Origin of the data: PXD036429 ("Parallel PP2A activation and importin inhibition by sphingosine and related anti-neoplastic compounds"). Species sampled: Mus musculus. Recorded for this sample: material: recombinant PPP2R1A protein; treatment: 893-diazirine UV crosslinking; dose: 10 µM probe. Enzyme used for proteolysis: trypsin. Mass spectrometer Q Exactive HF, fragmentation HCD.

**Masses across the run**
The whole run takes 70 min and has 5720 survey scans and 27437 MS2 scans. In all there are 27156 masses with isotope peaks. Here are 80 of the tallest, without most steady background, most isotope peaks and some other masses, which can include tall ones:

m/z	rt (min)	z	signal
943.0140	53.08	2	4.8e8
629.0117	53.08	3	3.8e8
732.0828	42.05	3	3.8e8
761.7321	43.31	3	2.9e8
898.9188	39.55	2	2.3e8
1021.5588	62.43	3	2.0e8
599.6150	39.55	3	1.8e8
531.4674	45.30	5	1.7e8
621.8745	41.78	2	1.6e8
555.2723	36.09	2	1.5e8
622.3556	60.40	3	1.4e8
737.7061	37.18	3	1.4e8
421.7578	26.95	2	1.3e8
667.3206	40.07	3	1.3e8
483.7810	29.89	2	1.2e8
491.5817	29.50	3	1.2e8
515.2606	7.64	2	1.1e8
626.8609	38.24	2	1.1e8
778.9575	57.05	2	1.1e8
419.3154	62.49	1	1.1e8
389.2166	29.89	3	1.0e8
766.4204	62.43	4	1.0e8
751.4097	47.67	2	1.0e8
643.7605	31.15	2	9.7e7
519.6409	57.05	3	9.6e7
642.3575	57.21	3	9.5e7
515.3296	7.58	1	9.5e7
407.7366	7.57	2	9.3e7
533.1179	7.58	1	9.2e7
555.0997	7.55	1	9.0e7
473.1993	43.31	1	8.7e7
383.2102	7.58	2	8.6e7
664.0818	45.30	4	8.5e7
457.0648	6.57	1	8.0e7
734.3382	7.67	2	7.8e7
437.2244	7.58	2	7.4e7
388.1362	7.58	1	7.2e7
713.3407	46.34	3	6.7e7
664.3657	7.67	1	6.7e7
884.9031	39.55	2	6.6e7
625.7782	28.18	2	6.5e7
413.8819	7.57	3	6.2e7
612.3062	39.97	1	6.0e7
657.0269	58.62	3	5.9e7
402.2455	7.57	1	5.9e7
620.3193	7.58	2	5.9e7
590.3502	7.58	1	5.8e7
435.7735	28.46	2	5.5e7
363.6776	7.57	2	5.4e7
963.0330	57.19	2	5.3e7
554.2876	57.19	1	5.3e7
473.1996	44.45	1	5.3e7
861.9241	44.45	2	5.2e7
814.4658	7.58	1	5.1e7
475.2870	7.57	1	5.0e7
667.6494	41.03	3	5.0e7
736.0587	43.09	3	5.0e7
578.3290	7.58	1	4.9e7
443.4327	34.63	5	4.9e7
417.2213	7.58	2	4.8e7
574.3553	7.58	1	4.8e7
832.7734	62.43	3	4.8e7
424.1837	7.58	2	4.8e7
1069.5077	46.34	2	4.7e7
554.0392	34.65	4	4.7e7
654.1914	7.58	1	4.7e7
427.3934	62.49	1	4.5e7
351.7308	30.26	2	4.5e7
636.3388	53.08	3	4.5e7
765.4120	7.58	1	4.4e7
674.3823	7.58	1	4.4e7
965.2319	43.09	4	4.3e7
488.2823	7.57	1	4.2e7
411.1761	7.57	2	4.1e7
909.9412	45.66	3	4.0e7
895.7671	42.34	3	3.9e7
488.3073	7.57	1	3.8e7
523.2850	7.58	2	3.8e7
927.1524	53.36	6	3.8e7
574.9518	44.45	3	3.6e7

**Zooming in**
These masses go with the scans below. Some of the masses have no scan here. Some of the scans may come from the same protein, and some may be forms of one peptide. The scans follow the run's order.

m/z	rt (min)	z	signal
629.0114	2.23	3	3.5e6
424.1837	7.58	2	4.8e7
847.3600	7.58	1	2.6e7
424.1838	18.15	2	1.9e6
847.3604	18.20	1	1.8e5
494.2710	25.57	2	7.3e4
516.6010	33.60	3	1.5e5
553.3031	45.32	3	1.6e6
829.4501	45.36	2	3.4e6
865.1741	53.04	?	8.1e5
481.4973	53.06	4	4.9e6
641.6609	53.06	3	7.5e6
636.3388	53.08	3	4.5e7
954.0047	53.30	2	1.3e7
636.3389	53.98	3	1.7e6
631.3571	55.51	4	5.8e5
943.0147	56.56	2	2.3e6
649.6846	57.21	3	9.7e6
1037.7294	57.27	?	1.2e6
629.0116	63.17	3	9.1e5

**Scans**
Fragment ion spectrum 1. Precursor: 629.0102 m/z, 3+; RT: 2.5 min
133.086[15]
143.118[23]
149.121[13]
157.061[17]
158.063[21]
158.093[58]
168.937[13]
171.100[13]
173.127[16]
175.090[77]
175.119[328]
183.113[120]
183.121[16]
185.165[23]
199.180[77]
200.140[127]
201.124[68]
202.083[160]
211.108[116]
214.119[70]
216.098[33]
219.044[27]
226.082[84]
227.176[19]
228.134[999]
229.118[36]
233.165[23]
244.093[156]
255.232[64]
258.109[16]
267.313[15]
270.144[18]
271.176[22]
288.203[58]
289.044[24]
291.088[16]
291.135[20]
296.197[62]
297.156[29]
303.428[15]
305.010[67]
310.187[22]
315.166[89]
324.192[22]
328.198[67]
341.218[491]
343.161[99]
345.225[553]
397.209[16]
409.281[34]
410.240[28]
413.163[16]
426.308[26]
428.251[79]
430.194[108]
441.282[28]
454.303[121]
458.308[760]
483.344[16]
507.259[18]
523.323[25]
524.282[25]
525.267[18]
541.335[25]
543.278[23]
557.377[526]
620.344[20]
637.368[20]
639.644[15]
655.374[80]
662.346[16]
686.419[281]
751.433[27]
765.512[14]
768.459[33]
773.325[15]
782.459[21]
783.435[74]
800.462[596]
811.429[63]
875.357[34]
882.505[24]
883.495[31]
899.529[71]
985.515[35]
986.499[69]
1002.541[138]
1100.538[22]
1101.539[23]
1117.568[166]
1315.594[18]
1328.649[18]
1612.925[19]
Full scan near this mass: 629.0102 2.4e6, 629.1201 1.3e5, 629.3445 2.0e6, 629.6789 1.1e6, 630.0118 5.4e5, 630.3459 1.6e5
Putative peptide: LNIISNLDCVNEVIGIR
Estimated probability: 0.99
From: Serine/threonine-protein phosphatase 2A 65 kDa regulatory subunit A alpha isoform (Ppp2r1a, Q76MZ3) (or a close relative)
Ion assignments: 228.13 = b2, 458.31 = y4, 800.46 = y7, 345.23 = y3, 557.38 = y5, 341.22 = b3, 175.12 = y1, 686.42 = y6, 1117.57 = y10, 202.08 = int. SN, 244.09 = int. NE, 1002.54 = y9, 200.14 = a2, 454.30 = b4, 183.11 = int. IS-H2O, 211.11 = b2-NH3, 430.19 = int. SNLD, 343.16 = int. NLD, 315.17 = int. ISN, 226.08 = int. NE-H2O, 655.37 = b6, 428.25 = int. NIIS, 199.18 = int. II-CO, 783.44 = y7-NH3, 899.53 = y8, 214.12 = int. VN, 986.50 = b9, 201.12 = int. IS, 328.20 = y3-NH3, 158.09 = y1-NH3, 288.20 = y2, 229.12 = int. LD, 985.52 = y9-NH3, 768.46 = b7, 216.10 = int. NE-CO, 883.50 = b8, 297.16 = int. ISN-H2O, 441.28 = y4-NH3, 751.43 = b7-NH3, 219.04 = int. DC, 426.31 = a4, 523.32 = b5-H2O, 541.34 = b5, 882.51 = y8-NH3, 1101.54 = y10-NH3 isotope, 271.18 = y2-NH3, 324.19 = b3-NH3, 1100.54 = y10-NH3, 782.46 = y7-H2O, 637.37 = b6-H2O, 227.18 = int. II, 1328.65 = b12, 173.13 = int. IS-CO

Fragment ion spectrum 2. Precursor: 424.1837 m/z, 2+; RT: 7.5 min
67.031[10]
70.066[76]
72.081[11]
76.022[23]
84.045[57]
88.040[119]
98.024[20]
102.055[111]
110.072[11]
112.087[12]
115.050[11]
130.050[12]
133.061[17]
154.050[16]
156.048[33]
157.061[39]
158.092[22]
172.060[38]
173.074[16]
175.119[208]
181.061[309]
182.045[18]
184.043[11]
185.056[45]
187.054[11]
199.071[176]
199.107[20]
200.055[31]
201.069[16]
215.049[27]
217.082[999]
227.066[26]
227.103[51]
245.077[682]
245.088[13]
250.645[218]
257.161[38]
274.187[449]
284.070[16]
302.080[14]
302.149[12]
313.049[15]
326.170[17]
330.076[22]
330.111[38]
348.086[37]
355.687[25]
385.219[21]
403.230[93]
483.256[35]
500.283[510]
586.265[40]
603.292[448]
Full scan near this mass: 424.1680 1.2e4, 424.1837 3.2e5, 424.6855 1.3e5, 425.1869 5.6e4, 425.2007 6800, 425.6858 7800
Putative peptide: DECPEVR
Estimated probability: 0.99
From: Serine/threonine-protein phosphatase 2A 65 kDa regulatory subunit A alpha isoform (Ppp2r1a, Q76MZ3) (or a close relative)
Ion assignments: 217.08 = a2, 245.08 = b2, 500.28 = y4, 274.19 = y2, 603.29 = y5, 250.65 = y4^2, 175.12 = y1, 88.04 = a1, 102.06 = immonium E, 403.23 = y3, 70.07 = immonium P, 84.05 = immonium E-H2O, 227.10 = int. PE, 586.27 = y5-NH3, 257.16 = y2-NH3, 330.11 = int. ECP, 348.09 = b3, 483.26 = y4-NH3, 227.07 = b2-H2O, 330.08 = b3-H2O, 158.09 = y1-NH3, 385.22 = y3-H2O, 199.11 = int. PE-CO, 326.17 = int. PEV, 201.07 = int. CP, 173.07 = int. CP-CO, 112.09 = immonium R-NH3, 302.15 = y5^2, 72.08 = immonium V

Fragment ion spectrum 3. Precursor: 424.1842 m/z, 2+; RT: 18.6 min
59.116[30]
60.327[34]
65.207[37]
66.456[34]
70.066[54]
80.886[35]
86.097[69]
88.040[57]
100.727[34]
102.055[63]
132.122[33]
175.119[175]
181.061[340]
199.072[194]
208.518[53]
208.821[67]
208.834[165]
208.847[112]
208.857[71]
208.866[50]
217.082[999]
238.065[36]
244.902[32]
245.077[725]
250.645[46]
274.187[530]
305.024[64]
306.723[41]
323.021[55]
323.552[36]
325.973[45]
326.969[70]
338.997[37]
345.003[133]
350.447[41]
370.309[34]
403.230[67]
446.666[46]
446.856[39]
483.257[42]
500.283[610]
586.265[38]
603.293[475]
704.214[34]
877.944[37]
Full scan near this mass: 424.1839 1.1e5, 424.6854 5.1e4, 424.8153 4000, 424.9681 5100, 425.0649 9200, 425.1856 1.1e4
The same precursor as scan 2, but 11 min later. Shared peaks include that scan's b2, y1, y2, y3, y4, y4^2 and y5.
Putative peptide: DECPEVR
Estimated probability: 0.99
From: Serine/threonine-protein phosphatase 2A 65 kDa regulatory subunit A alpha isoform (Ppp2r1a, Q76MZ3) (or a close relative)
Ion assignments: 217.08 = a2, 245.08 = b2, 500.28 = y4, 274.19 = y2, 603.29 = y5, 175.12 = y1, 403.23 = y3, 102.06 = immonium E, 88.04 = a1, 70.07 = immonium P, 250.65 = y4^2, 483.26 = y4-NH3, 586.27 = y5-NH3

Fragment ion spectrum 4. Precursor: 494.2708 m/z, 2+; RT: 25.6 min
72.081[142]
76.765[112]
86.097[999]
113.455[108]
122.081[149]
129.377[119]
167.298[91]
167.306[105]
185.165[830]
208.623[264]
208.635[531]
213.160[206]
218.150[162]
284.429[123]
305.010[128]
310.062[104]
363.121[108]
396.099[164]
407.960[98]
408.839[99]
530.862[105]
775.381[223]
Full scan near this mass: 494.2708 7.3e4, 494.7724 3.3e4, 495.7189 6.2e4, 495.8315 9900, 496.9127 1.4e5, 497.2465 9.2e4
Putative peptide: IVELAEDAK
Estimated probability: 0.30
From: Serine/threonine-protein phosphatase 2A 65 kDa regulatory subunit A alpha isoform (Ppp2r1a, Q76MZ3) (or a close relative), if the peptide is right
Ion assignments: 86.10 = immonium L/I, 185.17 = a2, 775.38 = y7, 213.16 = b2, 218.15 = y2, 72.08 = immonium V

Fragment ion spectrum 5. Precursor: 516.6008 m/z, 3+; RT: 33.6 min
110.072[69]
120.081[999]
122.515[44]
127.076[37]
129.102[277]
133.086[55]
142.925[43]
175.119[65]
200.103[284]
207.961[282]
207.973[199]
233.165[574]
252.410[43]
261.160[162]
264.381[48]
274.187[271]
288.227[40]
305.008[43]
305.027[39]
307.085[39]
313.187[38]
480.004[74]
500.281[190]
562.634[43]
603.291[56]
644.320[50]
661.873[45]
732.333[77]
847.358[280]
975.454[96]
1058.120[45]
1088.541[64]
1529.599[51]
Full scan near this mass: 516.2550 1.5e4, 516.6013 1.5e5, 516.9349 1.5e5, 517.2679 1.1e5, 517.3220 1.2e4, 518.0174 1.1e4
Relative to scan 3, the neutral mass is about 700.43 Da heavier. The peaks in common include that scan's y1, y2, y4 and y5.
Putative peptide: FLAQLKDECPEVR
Estimated probability: 0.99
From: Serine/threonine-protein phosphatase 2A 65 kDa regulatory subunit A alpha isoform (Ppp2r1a, Q76MZ3) (or a close relative)
Ion assignments: 120.08 = immonium F, 233.17 = a2, 200.10 = int. AQ, 847.36 = y7, 274.19 = y2, 500.28 = y4, 261.16 = b2, 975.45 = y8, 732.33 = y6, 175.12 = y1, 1088.54 = y9, 603.29 = y5, 644.32 = y11^2, 313.19 = int. LAQ

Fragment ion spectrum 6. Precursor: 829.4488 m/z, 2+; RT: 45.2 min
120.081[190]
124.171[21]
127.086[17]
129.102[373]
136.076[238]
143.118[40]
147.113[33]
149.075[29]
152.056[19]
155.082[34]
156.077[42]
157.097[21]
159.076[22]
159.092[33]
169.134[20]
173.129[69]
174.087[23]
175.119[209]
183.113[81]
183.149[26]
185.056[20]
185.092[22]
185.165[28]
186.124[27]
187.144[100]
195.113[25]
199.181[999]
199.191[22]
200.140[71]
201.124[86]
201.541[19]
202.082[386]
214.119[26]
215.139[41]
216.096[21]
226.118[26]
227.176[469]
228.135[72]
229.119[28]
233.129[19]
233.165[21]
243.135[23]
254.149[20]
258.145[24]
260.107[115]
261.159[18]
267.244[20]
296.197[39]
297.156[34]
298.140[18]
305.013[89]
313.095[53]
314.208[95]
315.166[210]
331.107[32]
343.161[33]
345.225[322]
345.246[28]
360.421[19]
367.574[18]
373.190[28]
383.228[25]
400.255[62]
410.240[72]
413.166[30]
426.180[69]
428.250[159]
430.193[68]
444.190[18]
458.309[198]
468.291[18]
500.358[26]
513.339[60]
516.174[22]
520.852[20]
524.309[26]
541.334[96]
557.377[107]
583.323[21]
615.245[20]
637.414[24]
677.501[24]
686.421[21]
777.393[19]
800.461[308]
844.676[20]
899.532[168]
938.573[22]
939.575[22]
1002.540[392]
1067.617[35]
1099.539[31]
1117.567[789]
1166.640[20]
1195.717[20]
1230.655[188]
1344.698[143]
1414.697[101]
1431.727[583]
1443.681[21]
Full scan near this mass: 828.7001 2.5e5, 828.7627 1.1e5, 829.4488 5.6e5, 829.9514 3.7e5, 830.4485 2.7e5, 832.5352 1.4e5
Against scan 1, the neutral mass is about 227.13 Da lighter. The peaks in common include scan 1's y3, y4, y5, y6, y7, y8, y9 and y10. Shifted by that mass: scan 1's b4 to 227.18 (b2 here), b5 to 314.21 (b3 here), b6 to 428.25 (b4 here), b7 to 541.33 (b5 here).
Putative peptide: IISNLDCVNEVIGIR
Estimated probability: 0.99
From: Serine/threonine-protein phosphatase 2A 65 kDa regulatory subunit A alpha isoform (Ppp2r1a, Q76MZ3) (or a close relative)
Ion assignments: 199.18 = a2, 1117.57 = y10, 1431.73 = y13, 227.18 = b2, 1002.54 = y9, 202.08 = int. SN, 345.23 = y3, 800.46 = y7, 315.17 = int. ISN, 175.12 = y1, 458.31 = y4, 1230.66 = y11, 899.53 = y8, 428.25 = b4, 1344.70 = y12, 557.38 = y5, 1414.70 = y13-NH3, 541.33 = b5, 314.21 = b3, 201.12 = int. IS, 183.11 = int. IS-H2O, 410.24 = b4-H2O, 228.14 = int. NL, 200.14 = int. NL-CO, 173.13 = int. IS-CO, 430.19 = int. SNLD, 400.26 = a4, 513.34 = a5, 296.20 = b3-H2O, 297.16 = int. ISN-H2O, 343.16 = int. NLD, 229.12 = int. LD, 186.12 = int. VN-CO, 214.12 = int. VN, 524.31 = b5-NH3, 174.09 = int. SN-CO, 686.42 = y6

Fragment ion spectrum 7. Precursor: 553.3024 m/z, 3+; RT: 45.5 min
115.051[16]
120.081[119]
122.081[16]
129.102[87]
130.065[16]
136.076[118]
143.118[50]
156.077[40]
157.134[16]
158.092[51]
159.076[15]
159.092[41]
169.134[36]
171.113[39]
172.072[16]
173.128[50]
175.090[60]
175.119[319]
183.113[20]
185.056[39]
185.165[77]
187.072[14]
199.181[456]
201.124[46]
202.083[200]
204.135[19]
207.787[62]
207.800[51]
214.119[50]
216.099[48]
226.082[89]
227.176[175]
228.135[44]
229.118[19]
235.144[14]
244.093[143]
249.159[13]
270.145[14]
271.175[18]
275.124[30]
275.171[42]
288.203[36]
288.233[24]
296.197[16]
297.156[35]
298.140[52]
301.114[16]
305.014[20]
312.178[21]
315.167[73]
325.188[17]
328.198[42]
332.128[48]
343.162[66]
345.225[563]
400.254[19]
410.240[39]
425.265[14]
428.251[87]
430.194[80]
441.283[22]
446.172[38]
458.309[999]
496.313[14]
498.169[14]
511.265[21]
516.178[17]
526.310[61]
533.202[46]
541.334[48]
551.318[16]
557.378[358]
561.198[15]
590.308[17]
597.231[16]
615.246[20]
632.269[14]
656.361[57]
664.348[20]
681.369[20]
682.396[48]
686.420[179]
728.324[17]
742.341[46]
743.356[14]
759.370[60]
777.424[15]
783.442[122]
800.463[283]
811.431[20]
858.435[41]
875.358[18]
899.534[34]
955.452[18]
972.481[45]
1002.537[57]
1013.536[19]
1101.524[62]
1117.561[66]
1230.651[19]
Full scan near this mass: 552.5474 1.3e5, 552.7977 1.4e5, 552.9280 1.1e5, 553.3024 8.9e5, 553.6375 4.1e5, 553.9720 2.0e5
Same neutral mass as scan 6, in a different charge state and at about the same time. Shared peaks include that scan's y4, y5, y6, y7, y8, y9, y10 and y11.
Putative peptide: IISNLDCVNEVIGIR
Estimated probability: 0.99
From: Serine/threonine-protein phosphatase 2A 65 kDa regulatory subunit A alpha isoform (Ppp2r1a, Q76MZ3) (or a close relative)
Ion assignments: 458.31 = y4, 345.23 = y3, 199.18 = a2, 557.38 = y5, 175.12 = y1, 800.46 = y7, 202.08 = int. SN, 686.42 = y6, 227.18 = b2, 244.09 = int. NE, 783.44 = y7-NH3, 226.08 = int. NE-H2O, 428.25 = b4, 430.19 = int. SNLD, 315.17 = int. ISN, 1117.56 = y10, 343.16 = int. NLD, 1101.52 = b10, 759.37 = b7, 656.36 = b6, 1002.54 = y9, 158.09 = y1-NH3, 143.12 = int. IG-CO, 214.12 = int. VN, 173.13 = int. IS-CO, 332.13 = int. LDC, 216.10 = int. NE-CO, 541.33 = b5, 742.34 = b7-NH3, 201.12 = int. IS, 972.48 = b9, 228.14 = int. NL, 328.20 = y3-NH3, 858.44 = b8, 410.24 = b4-H2O, 171.11 = int. IG, 446.17 = int. NLDC, 288.20 = y2, 297.16 = int. ISN-H2O, 899.53 = y8, 441.28 = y4-NH3, 183.11 = int. IS-H2O, 1230.65 = y11, 229.12 = int. LD, 400.25 = a4, 271.18 = y2-NH3, 955.45 = b9-NH3, 296.20 = b3-H2O

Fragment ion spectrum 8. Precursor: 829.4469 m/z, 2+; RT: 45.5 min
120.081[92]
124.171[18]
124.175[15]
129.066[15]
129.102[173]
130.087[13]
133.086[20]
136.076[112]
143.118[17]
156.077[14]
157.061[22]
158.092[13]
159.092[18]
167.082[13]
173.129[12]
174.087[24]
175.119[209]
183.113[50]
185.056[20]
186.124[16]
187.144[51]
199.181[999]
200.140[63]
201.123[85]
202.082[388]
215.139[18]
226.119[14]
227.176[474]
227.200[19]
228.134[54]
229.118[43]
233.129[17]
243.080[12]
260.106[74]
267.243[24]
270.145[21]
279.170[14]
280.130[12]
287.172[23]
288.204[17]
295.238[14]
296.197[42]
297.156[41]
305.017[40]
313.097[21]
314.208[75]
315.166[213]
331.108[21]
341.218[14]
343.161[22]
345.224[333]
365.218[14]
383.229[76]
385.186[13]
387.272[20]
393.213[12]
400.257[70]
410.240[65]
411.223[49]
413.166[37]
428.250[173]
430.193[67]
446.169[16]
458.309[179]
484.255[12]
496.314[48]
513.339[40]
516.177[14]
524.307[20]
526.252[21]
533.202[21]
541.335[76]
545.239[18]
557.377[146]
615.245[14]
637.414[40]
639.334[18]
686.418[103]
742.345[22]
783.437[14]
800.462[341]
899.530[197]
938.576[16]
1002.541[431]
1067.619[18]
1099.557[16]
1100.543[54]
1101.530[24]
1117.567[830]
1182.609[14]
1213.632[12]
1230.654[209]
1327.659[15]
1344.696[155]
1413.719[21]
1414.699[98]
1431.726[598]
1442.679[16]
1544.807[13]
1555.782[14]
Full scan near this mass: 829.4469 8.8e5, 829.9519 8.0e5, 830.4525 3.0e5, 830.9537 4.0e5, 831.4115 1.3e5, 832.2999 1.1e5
Same precursor as scan 6 and at about the same time. Recurring here: that scan's y6, y7, y8, y9, y10, y11, y12 and y13.
Putative peptide: IISNLDCVNEVIGIR
Estimated probability: 0.99
From: Serine/threonine-protein phosphatase 2A 65 kDa regulatory subunit A alpha isoform (Ppp2r1a, Q76MZ3) (or a close relative)
Ion assignments: 199.18 = a2, 1117.57 = y10, 1431.73 = y13, 227.18 = b2, 1002.54 = y9, 202.08 = int. SN, 800.46 = y7, 345.22 = y3, 315.17 = int. ISN, 175.12 = y1, 1230.65 = y11, 899.53 = y8, 458.31 = y4, 428.25 = b4, 1344.70 = y12, 557.38 = y5, 686.42 = y6, 1414.70 = y13-NH3, 201.12 = int. IS, 541.34 = b5, 314.21 = b3, 400.26 = a4, 430.19 = int. SNLD, 410.24 = b4-H2O, 200.14 = int. NL-CO, 1100.54 = y10-NH3, 228.13 = int. NL, 183.11 = int. IS-H2O, 411.22 = b4-NH3, 229.12 = int. LD, 296.20 = b3-H2O, 297.16 = int. ISN-H2O, 513.34 = a5, 174.09 = int. SN-CO, 1101.53 = b10, 742.35 = b7-NH3, 343.16 = int. NLD, 1413.72 = y13-H2O, 524.31 = b5-NH3, 639.33 = b6-NH3, 288.20 = y2, 446.17 = int. NLDC, 1099.56 = y10-H2O, 1327.66 = y12-NH3, 783.44 = y7-NH3, 1544.81 = y14, 158.09 = y1-NH3, 173.13 = int. IS-CO, 1213.63 = y11-NH3

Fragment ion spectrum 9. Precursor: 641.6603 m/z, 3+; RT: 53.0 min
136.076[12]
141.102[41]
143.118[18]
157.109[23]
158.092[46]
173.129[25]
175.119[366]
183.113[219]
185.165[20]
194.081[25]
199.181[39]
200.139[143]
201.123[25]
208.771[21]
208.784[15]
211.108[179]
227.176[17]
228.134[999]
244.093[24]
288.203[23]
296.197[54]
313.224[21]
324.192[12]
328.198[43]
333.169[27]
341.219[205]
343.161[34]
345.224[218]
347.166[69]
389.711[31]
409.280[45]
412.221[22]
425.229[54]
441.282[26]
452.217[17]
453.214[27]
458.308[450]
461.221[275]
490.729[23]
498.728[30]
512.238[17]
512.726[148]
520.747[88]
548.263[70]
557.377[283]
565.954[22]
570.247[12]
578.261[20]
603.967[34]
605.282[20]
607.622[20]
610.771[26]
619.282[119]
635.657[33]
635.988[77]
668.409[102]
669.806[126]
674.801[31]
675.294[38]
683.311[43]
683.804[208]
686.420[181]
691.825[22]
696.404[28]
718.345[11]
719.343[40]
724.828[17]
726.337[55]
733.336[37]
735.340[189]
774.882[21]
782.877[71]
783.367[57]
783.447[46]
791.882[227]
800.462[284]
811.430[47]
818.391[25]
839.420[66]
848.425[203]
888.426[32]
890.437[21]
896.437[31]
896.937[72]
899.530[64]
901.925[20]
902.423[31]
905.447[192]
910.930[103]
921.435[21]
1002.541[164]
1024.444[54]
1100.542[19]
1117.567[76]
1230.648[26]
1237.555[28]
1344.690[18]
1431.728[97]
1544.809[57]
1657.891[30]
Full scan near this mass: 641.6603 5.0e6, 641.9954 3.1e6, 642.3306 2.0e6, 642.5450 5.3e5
Relative to scan 1, the neutral mass is about 37.95 Da heavier. Recurring here: scan 1's y2, y3, y4, y5, y6, y7, y8 and y9. Moved by the same mass: that scan's b8 to 921.44, b9 to 1024.44.
Putative peptide: LNIISNLDCVNEVIGIR plus a calcium ion in place of two protons (+37.947 Da), site not determined
Estimated probability: 0.90
From: Serine/threonine-protein phosphatase 2A 65 kDa regulatory subunit A alpha isoform (Ppp2r1a, Q76MZ3) (or a close relative)
Ion assignments: 228.13 = b2, 458.31 = y4, 175.12 = y1, 800.46 = y7, 557.38 = y5, 791.88 = y14^2, 183.11 = int. IS-H2O, 345.22 = y3, 341.22 = b3, 848.43 = y15^2, 905.45 = y16^2, 735.34 = y13^2, 686.42 = y6, 211.11 = b2-NH3, 1002.54 = y9, 200.14 = a2, 668.41 = y6-H2O, 635.99 = prec-NH3^3, 896.94 = y16-NH3^2, 782.88 = y14-H2O^2, 839.42 = y15-H2O^2, 899.53 = y8, 783.37 = y14-NH3^2, 726.34 = y13-H2O^2, 1024.44 = b9, 158.09 = y1-NH3, 683.31 = y12-NH3^2, 328.20 = y3-NH3, 199.18 = int. II-CO, 603.97 = y16^3, 343.16 = int. VNE, 635.66 = prec-H2O^3, 896.44 = y16-H2O^2, 1237.56 = b11, 441.28 = y4-NH3, 201.12 = int. IS, 173.13 = int. IS-CO, 244.09 = int. NE, 157.11 = y1-H2O, 288.20 = y2, 565.95 = y15^3, 691.83 = y12^2, 921.44 = b8, 313.22 = a3, 578.26 = y10^2, 227.18 = int. II, 324.19 = b3-NH3

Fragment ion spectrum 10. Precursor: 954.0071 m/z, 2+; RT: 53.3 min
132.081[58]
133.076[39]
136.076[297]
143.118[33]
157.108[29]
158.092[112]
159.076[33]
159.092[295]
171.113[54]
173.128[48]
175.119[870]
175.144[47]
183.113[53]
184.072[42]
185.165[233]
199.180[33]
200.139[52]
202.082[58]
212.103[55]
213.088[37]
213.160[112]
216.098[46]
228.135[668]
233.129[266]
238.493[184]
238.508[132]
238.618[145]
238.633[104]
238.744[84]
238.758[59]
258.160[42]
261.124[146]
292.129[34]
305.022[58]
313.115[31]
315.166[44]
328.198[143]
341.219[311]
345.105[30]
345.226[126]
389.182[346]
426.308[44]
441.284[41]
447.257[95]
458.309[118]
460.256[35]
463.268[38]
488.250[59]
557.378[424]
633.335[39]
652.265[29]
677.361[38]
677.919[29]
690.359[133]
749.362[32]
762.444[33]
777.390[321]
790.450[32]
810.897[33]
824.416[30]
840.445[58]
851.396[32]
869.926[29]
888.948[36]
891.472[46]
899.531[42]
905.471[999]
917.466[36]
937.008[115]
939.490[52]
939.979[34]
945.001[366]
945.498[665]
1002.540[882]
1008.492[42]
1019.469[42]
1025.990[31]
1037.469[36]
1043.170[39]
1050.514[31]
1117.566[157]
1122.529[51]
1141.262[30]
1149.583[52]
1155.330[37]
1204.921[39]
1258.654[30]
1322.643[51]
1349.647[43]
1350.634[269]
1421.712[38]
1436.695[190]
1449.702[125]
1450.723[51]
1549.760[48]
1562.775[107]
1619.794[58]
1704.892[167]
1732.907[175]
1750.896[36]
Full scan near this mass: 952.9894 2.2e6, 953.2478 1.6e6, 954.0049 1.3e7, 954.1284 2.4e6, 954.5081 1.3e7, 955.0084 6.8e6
Putative peptide: unassigned

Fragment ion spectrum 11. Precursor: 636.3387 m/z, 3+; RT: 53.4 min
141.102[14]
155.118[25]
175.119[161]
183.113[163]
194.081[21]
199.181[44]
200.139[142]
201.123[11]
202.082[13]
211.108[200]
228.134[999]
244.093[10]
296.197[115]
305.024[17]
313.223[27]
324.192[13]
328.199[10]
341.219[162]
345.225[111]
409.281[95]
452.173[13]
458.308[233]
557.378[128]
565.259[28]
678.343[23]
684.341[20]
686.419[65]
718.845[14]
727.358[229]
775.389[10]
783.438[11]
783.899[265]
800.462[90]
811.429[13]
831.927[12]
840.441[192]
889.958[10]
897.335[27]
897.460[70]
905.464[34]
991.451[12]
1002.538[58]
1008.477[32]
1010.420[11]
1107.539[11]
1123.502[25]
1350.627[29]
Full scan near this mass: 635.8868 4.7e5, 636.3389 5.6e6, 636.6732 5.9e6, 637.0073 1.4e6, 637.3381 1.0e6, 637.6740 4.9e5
Relative to scan 1, this peptide measures about 21.99 Da heavier. Shared peaks include scan 1's b3, y1, y3, y4, y5, y6, y7 and y9. Shifted by that mass: scan 1's b8 to 905.46, b9 to 1008.48, b12 to 1350.63.
Putative peptide: LNIISNLDCVNEVIGIR, carrying a sodium ion in place of a proton (+21.982 Da) at an undetermined site
Estimated probability: 0.90
From: Serine/threonine-protein phosphatase 2A 65 kDa regulatory subunit A alpha isoform (Ppp2r1a, Q76MZ3) (or a close relative)
Ion assignments: 228.13 = b2, 783.90 = y14^2, 458.31 = y4, 727.36 = y13^2, 211.11 = b2-NH3, 840.44 = y15^2, 183.11 = int. IS-H2O, 341.22 = b3, 175.12 = y1, 200.14 = a2, 557.38 = y5, 345.23 = y3, 800.46 = y7, 897.46 = y16^2, 686.42 = y6, 1002.54 = y9, 905.46 = b8, 1008.48 = b9, 1350.63 = b12, 313.22 = a3, 718.85 = y13-NH3^2, 324.19 = b3-NH3, 452.17 = int. SNLD(+21.98), 202.08 = int. SN, 991.45 = b9-NH3, 831.93 = y15-NH3^2, 1107.54 = b10, 783.44 = y7-NH3, 201.12 = int. IS, 775.39 = y14-NH3^2, 244.09 = int. NE, 328.20 = y3-NH3

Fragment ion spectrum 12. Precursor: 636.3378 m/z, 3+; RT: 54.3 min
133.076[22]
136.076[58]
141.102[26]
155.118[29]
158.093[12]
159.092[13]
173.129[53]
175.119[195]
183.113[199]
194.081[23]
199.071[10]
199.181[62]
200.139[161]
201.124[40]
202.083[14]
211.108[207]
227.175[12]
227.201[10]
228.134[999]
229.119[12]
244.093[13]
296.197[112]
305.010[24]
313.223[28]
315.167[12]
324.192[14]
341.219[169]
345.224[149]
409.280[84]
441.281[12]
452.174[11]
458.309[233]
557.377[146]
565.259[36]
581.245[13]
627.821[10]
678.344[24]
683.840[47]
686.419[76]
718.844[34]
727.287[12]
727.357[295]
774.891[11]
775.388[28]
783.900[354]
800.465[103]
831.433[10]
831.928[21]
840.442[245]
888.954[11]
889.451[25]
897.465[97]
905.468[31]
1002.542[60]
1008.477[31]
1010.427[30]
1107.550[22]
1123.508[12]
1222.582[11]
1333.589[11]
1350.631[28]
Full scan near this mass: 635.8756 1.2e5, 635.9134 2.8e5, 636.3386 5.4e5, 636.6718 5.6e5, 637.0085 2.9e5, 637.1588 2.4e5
The same precursor as scan 11. Shared peaks include scan 11's y5, y6, y7, y9, y13^2, y14^2, y15^2 and y16^2.
Putative peptide: LNIISNLDCVNEVIGIR with a sodium ion in place of a proton (+21.982 Da); the site is not settled
Estimated probability: 0.90
From: Serine/threonine-protein phosphatase 2A 65 kDa regulatory subunit A alpha isoform (Ppp2r1a, Q76MZ3) (or a close relative)
Ion assignments: 228.13 = b2, 783.90 = y14^2, 727.36 = y13^2, 840.44 = y15^2, 458.31 = y4, 211.11 = b2-NH3, 183.11 = int. IS-H2O, 175.12 = y1, 341.22 = b3, 200.14 = a2, 345.22 = y3, 557.38 = y5, 800.47 = y7, 897.47 = y16^2, 686.42 = y6, 199.18 = int. II-CO, 1002.54 = y9, 173.13 = int. IS-CO, 683.84 = y12^2, 201.12 = int. IS, 718.84 = y13-NH3^2, 1008.48 = b9, 905.47 = b8, 1350.63 = b12, 313.22 = a3, 775.39 = y14-NH3^2, 1107.55 = b10, 831.93 = y15-NH3^2, 324.19 = b3-NH3, 202.08 = int. SN, 244.09 = int. NE, 441.28 = y4-NH3, 315.17 = int. ISN, 227.18 = int. II, 158.09 = y1-NH3, 229.12 = int. EV, 888.95 = y16-NH3^2, 452.17 = int. SNLD(+21.98), 774.89 = y14-H2O^2, 831.43 = y15-H2O^2

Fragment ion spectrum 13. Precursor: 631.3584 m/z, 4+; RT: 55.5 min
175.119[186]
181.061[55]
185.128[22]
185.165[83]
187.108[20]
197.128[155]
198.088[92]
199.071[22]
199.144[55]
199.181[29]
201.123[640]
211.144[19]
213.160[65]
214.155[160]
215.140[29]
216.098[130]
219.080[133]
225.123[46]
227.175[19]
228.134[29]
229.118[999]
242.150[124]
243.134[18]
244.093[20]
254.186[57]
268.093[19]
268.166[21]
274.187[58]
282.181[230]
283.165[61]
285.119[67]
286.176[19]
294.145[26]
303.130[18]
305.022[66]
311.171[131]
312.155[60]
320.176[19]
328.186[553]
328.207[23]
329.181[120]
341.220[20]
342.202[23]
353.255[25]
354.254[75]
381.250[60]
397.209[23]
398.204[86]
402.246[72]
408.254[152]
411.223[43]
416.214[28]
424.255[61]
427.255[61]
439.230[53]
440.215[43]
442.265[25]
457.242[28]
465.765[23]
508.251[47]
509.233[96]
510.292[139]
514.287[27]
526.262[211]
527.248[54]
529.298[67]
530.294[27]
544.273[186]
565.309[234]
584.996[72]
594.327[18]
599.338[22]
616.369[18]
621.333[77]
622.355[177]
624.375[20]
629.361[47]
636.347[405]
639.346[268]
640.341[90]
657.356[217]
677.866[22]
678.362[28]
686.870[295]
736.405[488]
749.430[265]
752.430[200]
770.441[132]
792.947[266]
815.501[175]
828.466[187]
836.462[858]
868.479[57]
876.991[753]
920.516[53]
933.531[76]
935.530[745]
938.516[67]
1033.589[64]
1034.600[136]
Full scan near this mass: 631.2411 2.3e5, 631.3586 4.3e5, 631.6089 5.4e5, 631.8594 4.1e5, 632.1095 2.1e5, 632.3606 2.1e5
Putative peptide: QLSQSLLPAIVELAEDAKWRVR
Estimated probability: 0.99
From: Serine/threonine-protein phosphatase 2A 65 kDa regulatory subunit A alpha isoform (Ppp2r1a, Q76MZ3) (or a close relative)
Ion assignments: 876.99 = y15^2, 201.12 = int. LS, 736.41 = y12^2, 686.87 = y11^2, 639.35 = b6-H2O, 792.95 = y13^2, 282.18 = int. LPA, 657.36 = b6, 526.26 = b5-H2O, 752.43 = b7-H2O, 828.47 = y14^2, 175.12 = y1, 544.27 = b5, 622.36 = y10^2, 815.50 = y6, 214.16 = a2, 408.25 = y6^2, 510.29 = int. PAIVE, 770.44 = b7, 311.17 = b3-H2O, 216.10 = int. SQ, 242.15 = b2, 329.18 = b3, 198.09 = int. SQ-H2O, 185.17 = int. IV-CO, 933.53 = y16^2, 585.00 = y15^3, 285.12 = int. SQS-H2O, 213.16 = int. IV, 1033.59 = y18^2, 381.25 = int. PAIV, 312.16 = b3-NH3, 274.19 = y2, 868.48 = y15-NH3^2, 527.25 = b5-NH3, 439.23 = b4-H2O, 920.52 = b9-H2O, 629.36 = a6, 225.12 = b2-NH3, 440.22 = b4-NH3, 199.18 = int. LL-CO, 215.14 = int. EL-CO, 678.36 = y11-NH3^2, 416.21 = int. LSQS, 457.24 = b4, 442.27 = int. QSLL, 465.77 = y7^2, 342.20 = int. IVE, 677.87 = y11-H2O^2, 599.34 = y4-NH3, 185.13 = int. AI, 211.14 = int. LP, 227.18 = int. LL, 243.13 = int. EL, 616.37 = y4, 303.13 = int. SQS
Looks chimeric with: DLVVSLAYQVR, 2+, precursor 631.86. Ions: 229.12 = b2, 328.19 = b3, 402.25 = y3, 427.26 = b4, 514.29 = b5, 565.31 = y4, 636.35 = y5, 749.43 = y6, 836.46 = y7, 935.53 = y8, 1034.60 = y9

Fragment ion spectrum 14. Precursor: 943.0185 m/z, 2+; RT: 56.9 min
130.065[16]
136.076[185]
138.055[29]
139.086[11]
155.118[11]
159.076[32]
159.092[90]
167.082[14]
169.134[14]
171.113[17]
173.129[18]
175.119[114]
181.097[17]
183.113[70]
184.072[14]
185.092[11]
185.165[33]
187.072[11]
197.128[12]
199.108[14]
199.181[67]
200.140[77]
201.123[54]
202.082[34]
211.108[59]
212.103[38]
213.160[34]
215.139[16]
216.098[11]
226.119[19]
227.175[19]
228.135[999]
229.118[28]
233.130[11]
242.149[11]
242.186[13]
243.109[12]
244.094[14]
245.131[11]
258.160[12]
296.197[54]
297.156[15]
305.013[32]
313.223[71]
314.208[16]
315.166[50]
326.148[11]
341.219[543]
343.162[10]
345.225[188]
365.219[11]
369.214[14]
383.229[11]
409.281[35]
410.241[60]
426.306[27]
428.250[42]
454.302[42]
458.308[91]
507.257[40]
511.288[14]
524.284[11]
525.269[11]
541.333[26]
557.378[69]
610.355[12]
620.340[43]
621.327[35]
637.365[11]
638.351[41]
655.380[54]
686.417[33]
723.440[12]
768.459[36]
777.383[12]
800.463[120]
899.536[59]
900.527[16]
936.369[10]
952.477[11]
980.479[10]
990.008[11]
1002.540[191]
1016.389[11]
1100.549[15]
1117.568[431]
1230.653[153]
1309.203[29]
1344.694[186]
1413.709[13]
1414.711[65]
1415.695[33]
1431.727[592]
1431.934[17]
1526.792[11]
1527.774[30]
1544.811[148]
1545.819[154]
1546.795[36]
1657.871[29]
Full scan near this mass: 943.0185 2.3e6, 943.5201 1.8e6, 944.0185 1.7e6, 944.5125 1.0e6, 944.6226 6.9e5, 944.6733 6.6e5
The same neutral mass as scan 1, at another charge, but 54 min later. Shared peaks include scan 1's y3, y4, y5, y6, y7, y8, y9 and y10.
Putative peptide: LNIISNLDCVNEVIGIR
Estimated probability: 0.99
From: Serine/threonine-protein phosphatase 2A 65 kDa regulatory subunit A alpha isoform (Ppp2r1a, Q76MZ3) (or a close relative)
Ion assignments: 228.14 = b2, 1431.73 = y13, 341.22 = b3, 1117.57 = y10, 1002.54 = y9, 345.23 = y3, 1344.69 = y12, 1545.82 = y14 isotope, 1230.65 = y11, 1544.81 = y14, 800.46 = y7, 175.12 = y1, 458.31 = y4, 200.14 = a2, 313.22 = a3, 183.11 = int. IS-H2O, 557.38 = y5, 199.18 = int. II-CO, 1414.71 = y13-NH3, 211.11 = b2-NH3, 899.54 = y8, 201.12 = int. IS, 655.38 = b6, 296.20 = int. IIS-H2O, 315.17 = int. ISN, 454.30 = b4, 428.25 = int. NIIS, 638.35 = b6-NH3, 768.46 = b7, 213.16 = int. VI, 202.08 = int. SN, 686.42 = y6, 185.17 = int. VI-CO, 1527.77 = y14-NH3, 229.12 = int. LD, 426.31 = a4, 541.33 = b5, 227.18 = int. II, 173.13 = int. IS-CO, 171.11 = int. IG, 314.21 = int. IIS, 1100.55 = y10-NH3, 297.16 = int. ISN-H2O, 244.09 = int. NE, 184.07 = int. SN-H2O, 1413.71 = y13-H2O, 1526.79 = y14-H2O, 637.37 = b6-H2O, 216.10 = int. NE-CO, 343.16 = int. NLD

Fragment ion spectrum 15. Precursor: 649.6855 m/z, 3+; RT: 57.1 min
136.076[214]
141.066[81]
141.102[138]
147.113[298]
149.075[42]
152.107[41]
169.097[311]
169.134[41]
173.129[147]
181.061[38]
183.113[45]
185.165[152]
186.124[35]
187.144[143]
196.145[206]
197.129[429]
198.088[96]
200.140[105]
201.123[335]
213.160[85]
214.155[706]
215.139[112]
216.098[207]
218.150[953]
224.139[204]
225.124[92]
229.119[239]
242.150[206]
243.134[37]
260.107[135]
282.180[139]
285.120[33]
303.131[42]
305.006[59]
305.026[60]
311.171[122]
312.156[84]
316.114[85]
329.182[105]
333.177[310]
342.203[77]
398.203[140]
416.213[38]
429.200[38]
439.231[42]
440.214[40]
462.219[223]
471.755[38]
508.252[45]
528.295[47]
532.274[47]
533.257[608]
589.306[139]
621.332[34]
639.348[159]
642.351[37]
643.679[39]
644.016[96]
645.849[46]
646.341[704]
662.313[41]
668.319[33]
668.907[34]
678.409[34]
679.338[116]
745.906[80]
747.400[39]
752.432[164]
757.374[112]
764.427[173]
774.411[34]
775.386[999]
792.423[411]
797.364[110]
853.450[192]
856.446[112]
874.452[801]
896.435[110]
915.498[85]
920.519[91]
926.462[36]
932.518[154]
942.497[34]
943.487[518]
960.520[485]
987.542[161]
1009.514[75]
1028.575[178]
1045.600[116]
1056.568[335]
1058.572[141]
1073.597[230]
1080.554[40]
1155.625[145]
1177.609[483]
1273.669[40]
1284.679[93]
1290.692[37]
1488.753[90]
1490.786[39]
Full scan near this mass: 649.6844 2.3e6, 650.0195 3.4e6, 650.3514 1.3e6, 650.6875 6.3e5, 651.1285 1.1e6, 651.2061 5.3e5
Putative peptide: no confident match

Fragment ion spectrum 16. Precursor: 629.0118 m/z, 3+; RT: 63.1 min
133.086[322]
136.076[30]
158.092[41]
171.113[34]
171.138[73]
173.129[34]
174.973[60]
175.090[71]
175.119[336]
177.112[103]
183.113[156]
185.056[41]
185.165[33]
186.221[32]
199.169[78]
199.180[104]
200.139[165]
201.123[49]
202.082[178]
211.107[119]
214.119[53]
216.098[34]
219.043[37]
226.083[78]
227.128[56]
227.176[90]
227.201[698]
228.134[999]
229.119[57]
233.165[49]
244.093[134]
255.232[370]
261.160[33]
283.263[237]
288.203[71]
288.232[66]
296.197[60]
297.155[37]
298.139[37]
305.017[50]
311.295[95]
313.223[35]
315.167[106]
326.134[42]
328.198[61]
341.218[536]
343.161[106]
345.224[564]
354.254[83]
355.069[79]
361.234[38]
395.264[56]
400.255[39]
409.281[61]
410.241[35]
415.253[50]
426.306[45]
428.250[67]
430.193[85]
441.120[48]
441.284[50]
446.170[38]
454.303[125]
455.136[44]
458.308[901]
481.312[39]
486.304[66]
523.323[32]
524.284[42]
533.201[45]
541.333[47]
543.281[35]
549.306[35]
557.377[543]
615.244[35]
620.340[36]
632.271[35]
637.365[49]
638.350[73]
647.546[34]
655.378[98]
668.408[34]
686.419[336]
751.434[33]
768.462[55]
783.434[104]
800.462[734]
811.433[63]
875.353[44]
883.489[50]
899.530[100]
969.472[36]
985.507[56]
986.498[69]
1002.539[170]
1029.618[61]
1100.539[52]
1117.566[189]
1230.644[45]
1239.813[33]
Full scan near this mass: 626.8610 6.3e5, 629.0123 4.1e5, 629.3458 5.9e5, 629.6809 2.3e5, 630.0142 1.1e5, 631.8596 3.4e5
The same precursor as scan 1, but 61 min later. Recurring here: that scan's y3, y4, y5, y6, y7, y8, y9 and y10.
Putative peptide: LNIISNLDCVNEVIGIR
Estimated probability: 0.99
From: Serine/threonine-protein phosphatase 2A 65 kDa regulatory subunit A alpha isoform (Ppp2r1a, Q76MZ3) (or a close relative)
Ion assignments: 228.13 = b2, 458.31 = y4, 800.46 = y7, 345.22 = y3, 557.38 = y5, 341.22 = b3, 175.12 = y1, 686.42 = y6, 1117.57 = y10, 202.08 = int. SN, 1002.54 = y9, 200.14 = a2, 183.11 = int. IS-H2O, 244.09 = int. NE, 454.30 = b4, 211.11 = b2-NH3, 315.17 = int. ISN, 343.16 = int. NLD, 783.43 = y7-NH3, 199.18 = int. II-CO, 899.53 = y8, 655.38 = b6, 227.18 = int. II, 430.19 = int. SNLD, 226.08 = int. NE-H2O, 638.35 = b6-NH3, 288.20 = y2, 986.50 = b9, 428.25 = int. NIIS, 328.20 = y3-NH3, 229.12 = int. LD, 985.51 = y9-NH3, 768.46 = b7, 214.12 = int. VN, 1100.54 = y10-NH3, 441.28 = y4-NH3, 883.49 = b8, 637.37 = b6-H2O, 201.12 = int. IS, 541.33 = b5, 1230.64 = y11, 426.31 = a4, 158.09 = y1-NH3, 446.17 = int. NLDC, 297.16 = int. ISN-H2O, 219.04 = int. DC, 969.47 = b9-NH3, 313.22 = a3, 171.11 = int. IG, 668.41 = y6-H2O, 173.13 = int. IS-CO, 216.10 = int. NE-CO, 751.43 = b7-NH3, 523.32 = b5-H2O

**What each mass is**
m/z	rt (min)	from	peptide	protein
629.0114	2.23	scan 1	LNIISNLDCVNEVIGIR	Ppp2r1a (or a close relative)
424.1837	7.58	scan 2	DECPEVR	Ppp2r1a (or a close relative)
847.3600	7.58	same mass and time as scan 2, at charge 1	DECPEVR	Ppp2r1a (or a close relative)
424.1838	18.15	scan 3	DECPEVR	Ppp2r1a (or a close relative)
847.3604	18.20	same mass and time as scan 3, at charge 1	DECPEVR	Ppp2r1a (or a close relative)
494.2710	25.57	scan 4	IVELAEDAK (only a guess)	Ppp2r1a (or a close relative), if the peptide is right
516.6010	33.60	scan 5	FLAQLKDECPEVR	Ppp2r1a (or a close relative)
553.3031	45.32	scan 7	IISNLDCVNEVIGIR	Ppp2r1a (or a close relative)
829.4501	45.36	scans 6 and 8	IISNLDCVNEVIGIR	Ppp2r1a (or a close relative)
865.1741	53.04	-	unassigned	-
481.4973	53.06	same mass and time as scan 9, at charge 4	LNIISNLDCVNEVIGIR plus a calcium ion in place of two protons (+37.947 Da), site not determined	Ppp2r1a (or a close relative)
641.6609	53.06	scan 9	LNIISNLDCVNEVIGIR plus a calcium ion in place of two protons (+37.947 Da), site not determined	Ppp2r1a (or a close relative)
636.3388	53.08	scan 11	LNIISNLDCVNEVIGIR plus a sodium ion in place of a proton (+21.982 Da), site not determined	Ppp2r1a (or a close relative)
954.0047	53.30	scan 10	unassigned	-
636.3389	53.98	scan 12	LNIISNLDCVNEVIGIR with a sodium ion in place of a proton (+21.982 Da) (unlocalised)	Ppp2r1a (or a close relative)
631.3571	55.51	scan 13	QLSQSLLPAIVELAEDAKWRVR	Ppp2r1a (or a close relative)
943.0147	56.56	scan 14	LNIISNLDCVNEVIGIR	Ppp2r1a (or a close relative)
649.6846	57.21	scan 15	unassigned	-
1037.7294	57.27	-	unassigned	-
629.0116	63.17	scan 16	LNIISNLDCVNEVIGIR	Ppp2r1a (or a close relative)

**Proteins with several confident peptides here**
- Scans 1, 2, 3, 5, 6, 7, 8, 9, 11, 12, 13, 14 and 16: 5 peptides of Serine/threonine-protein phosphatase 2A 65 kDa regulatory subunit A alpha isoform (Ppp2r1a, Q76MZ3). These scans cover residues 369-420 of its 589 residues. Each could also come from a close relative. Scan 4 may belong here too.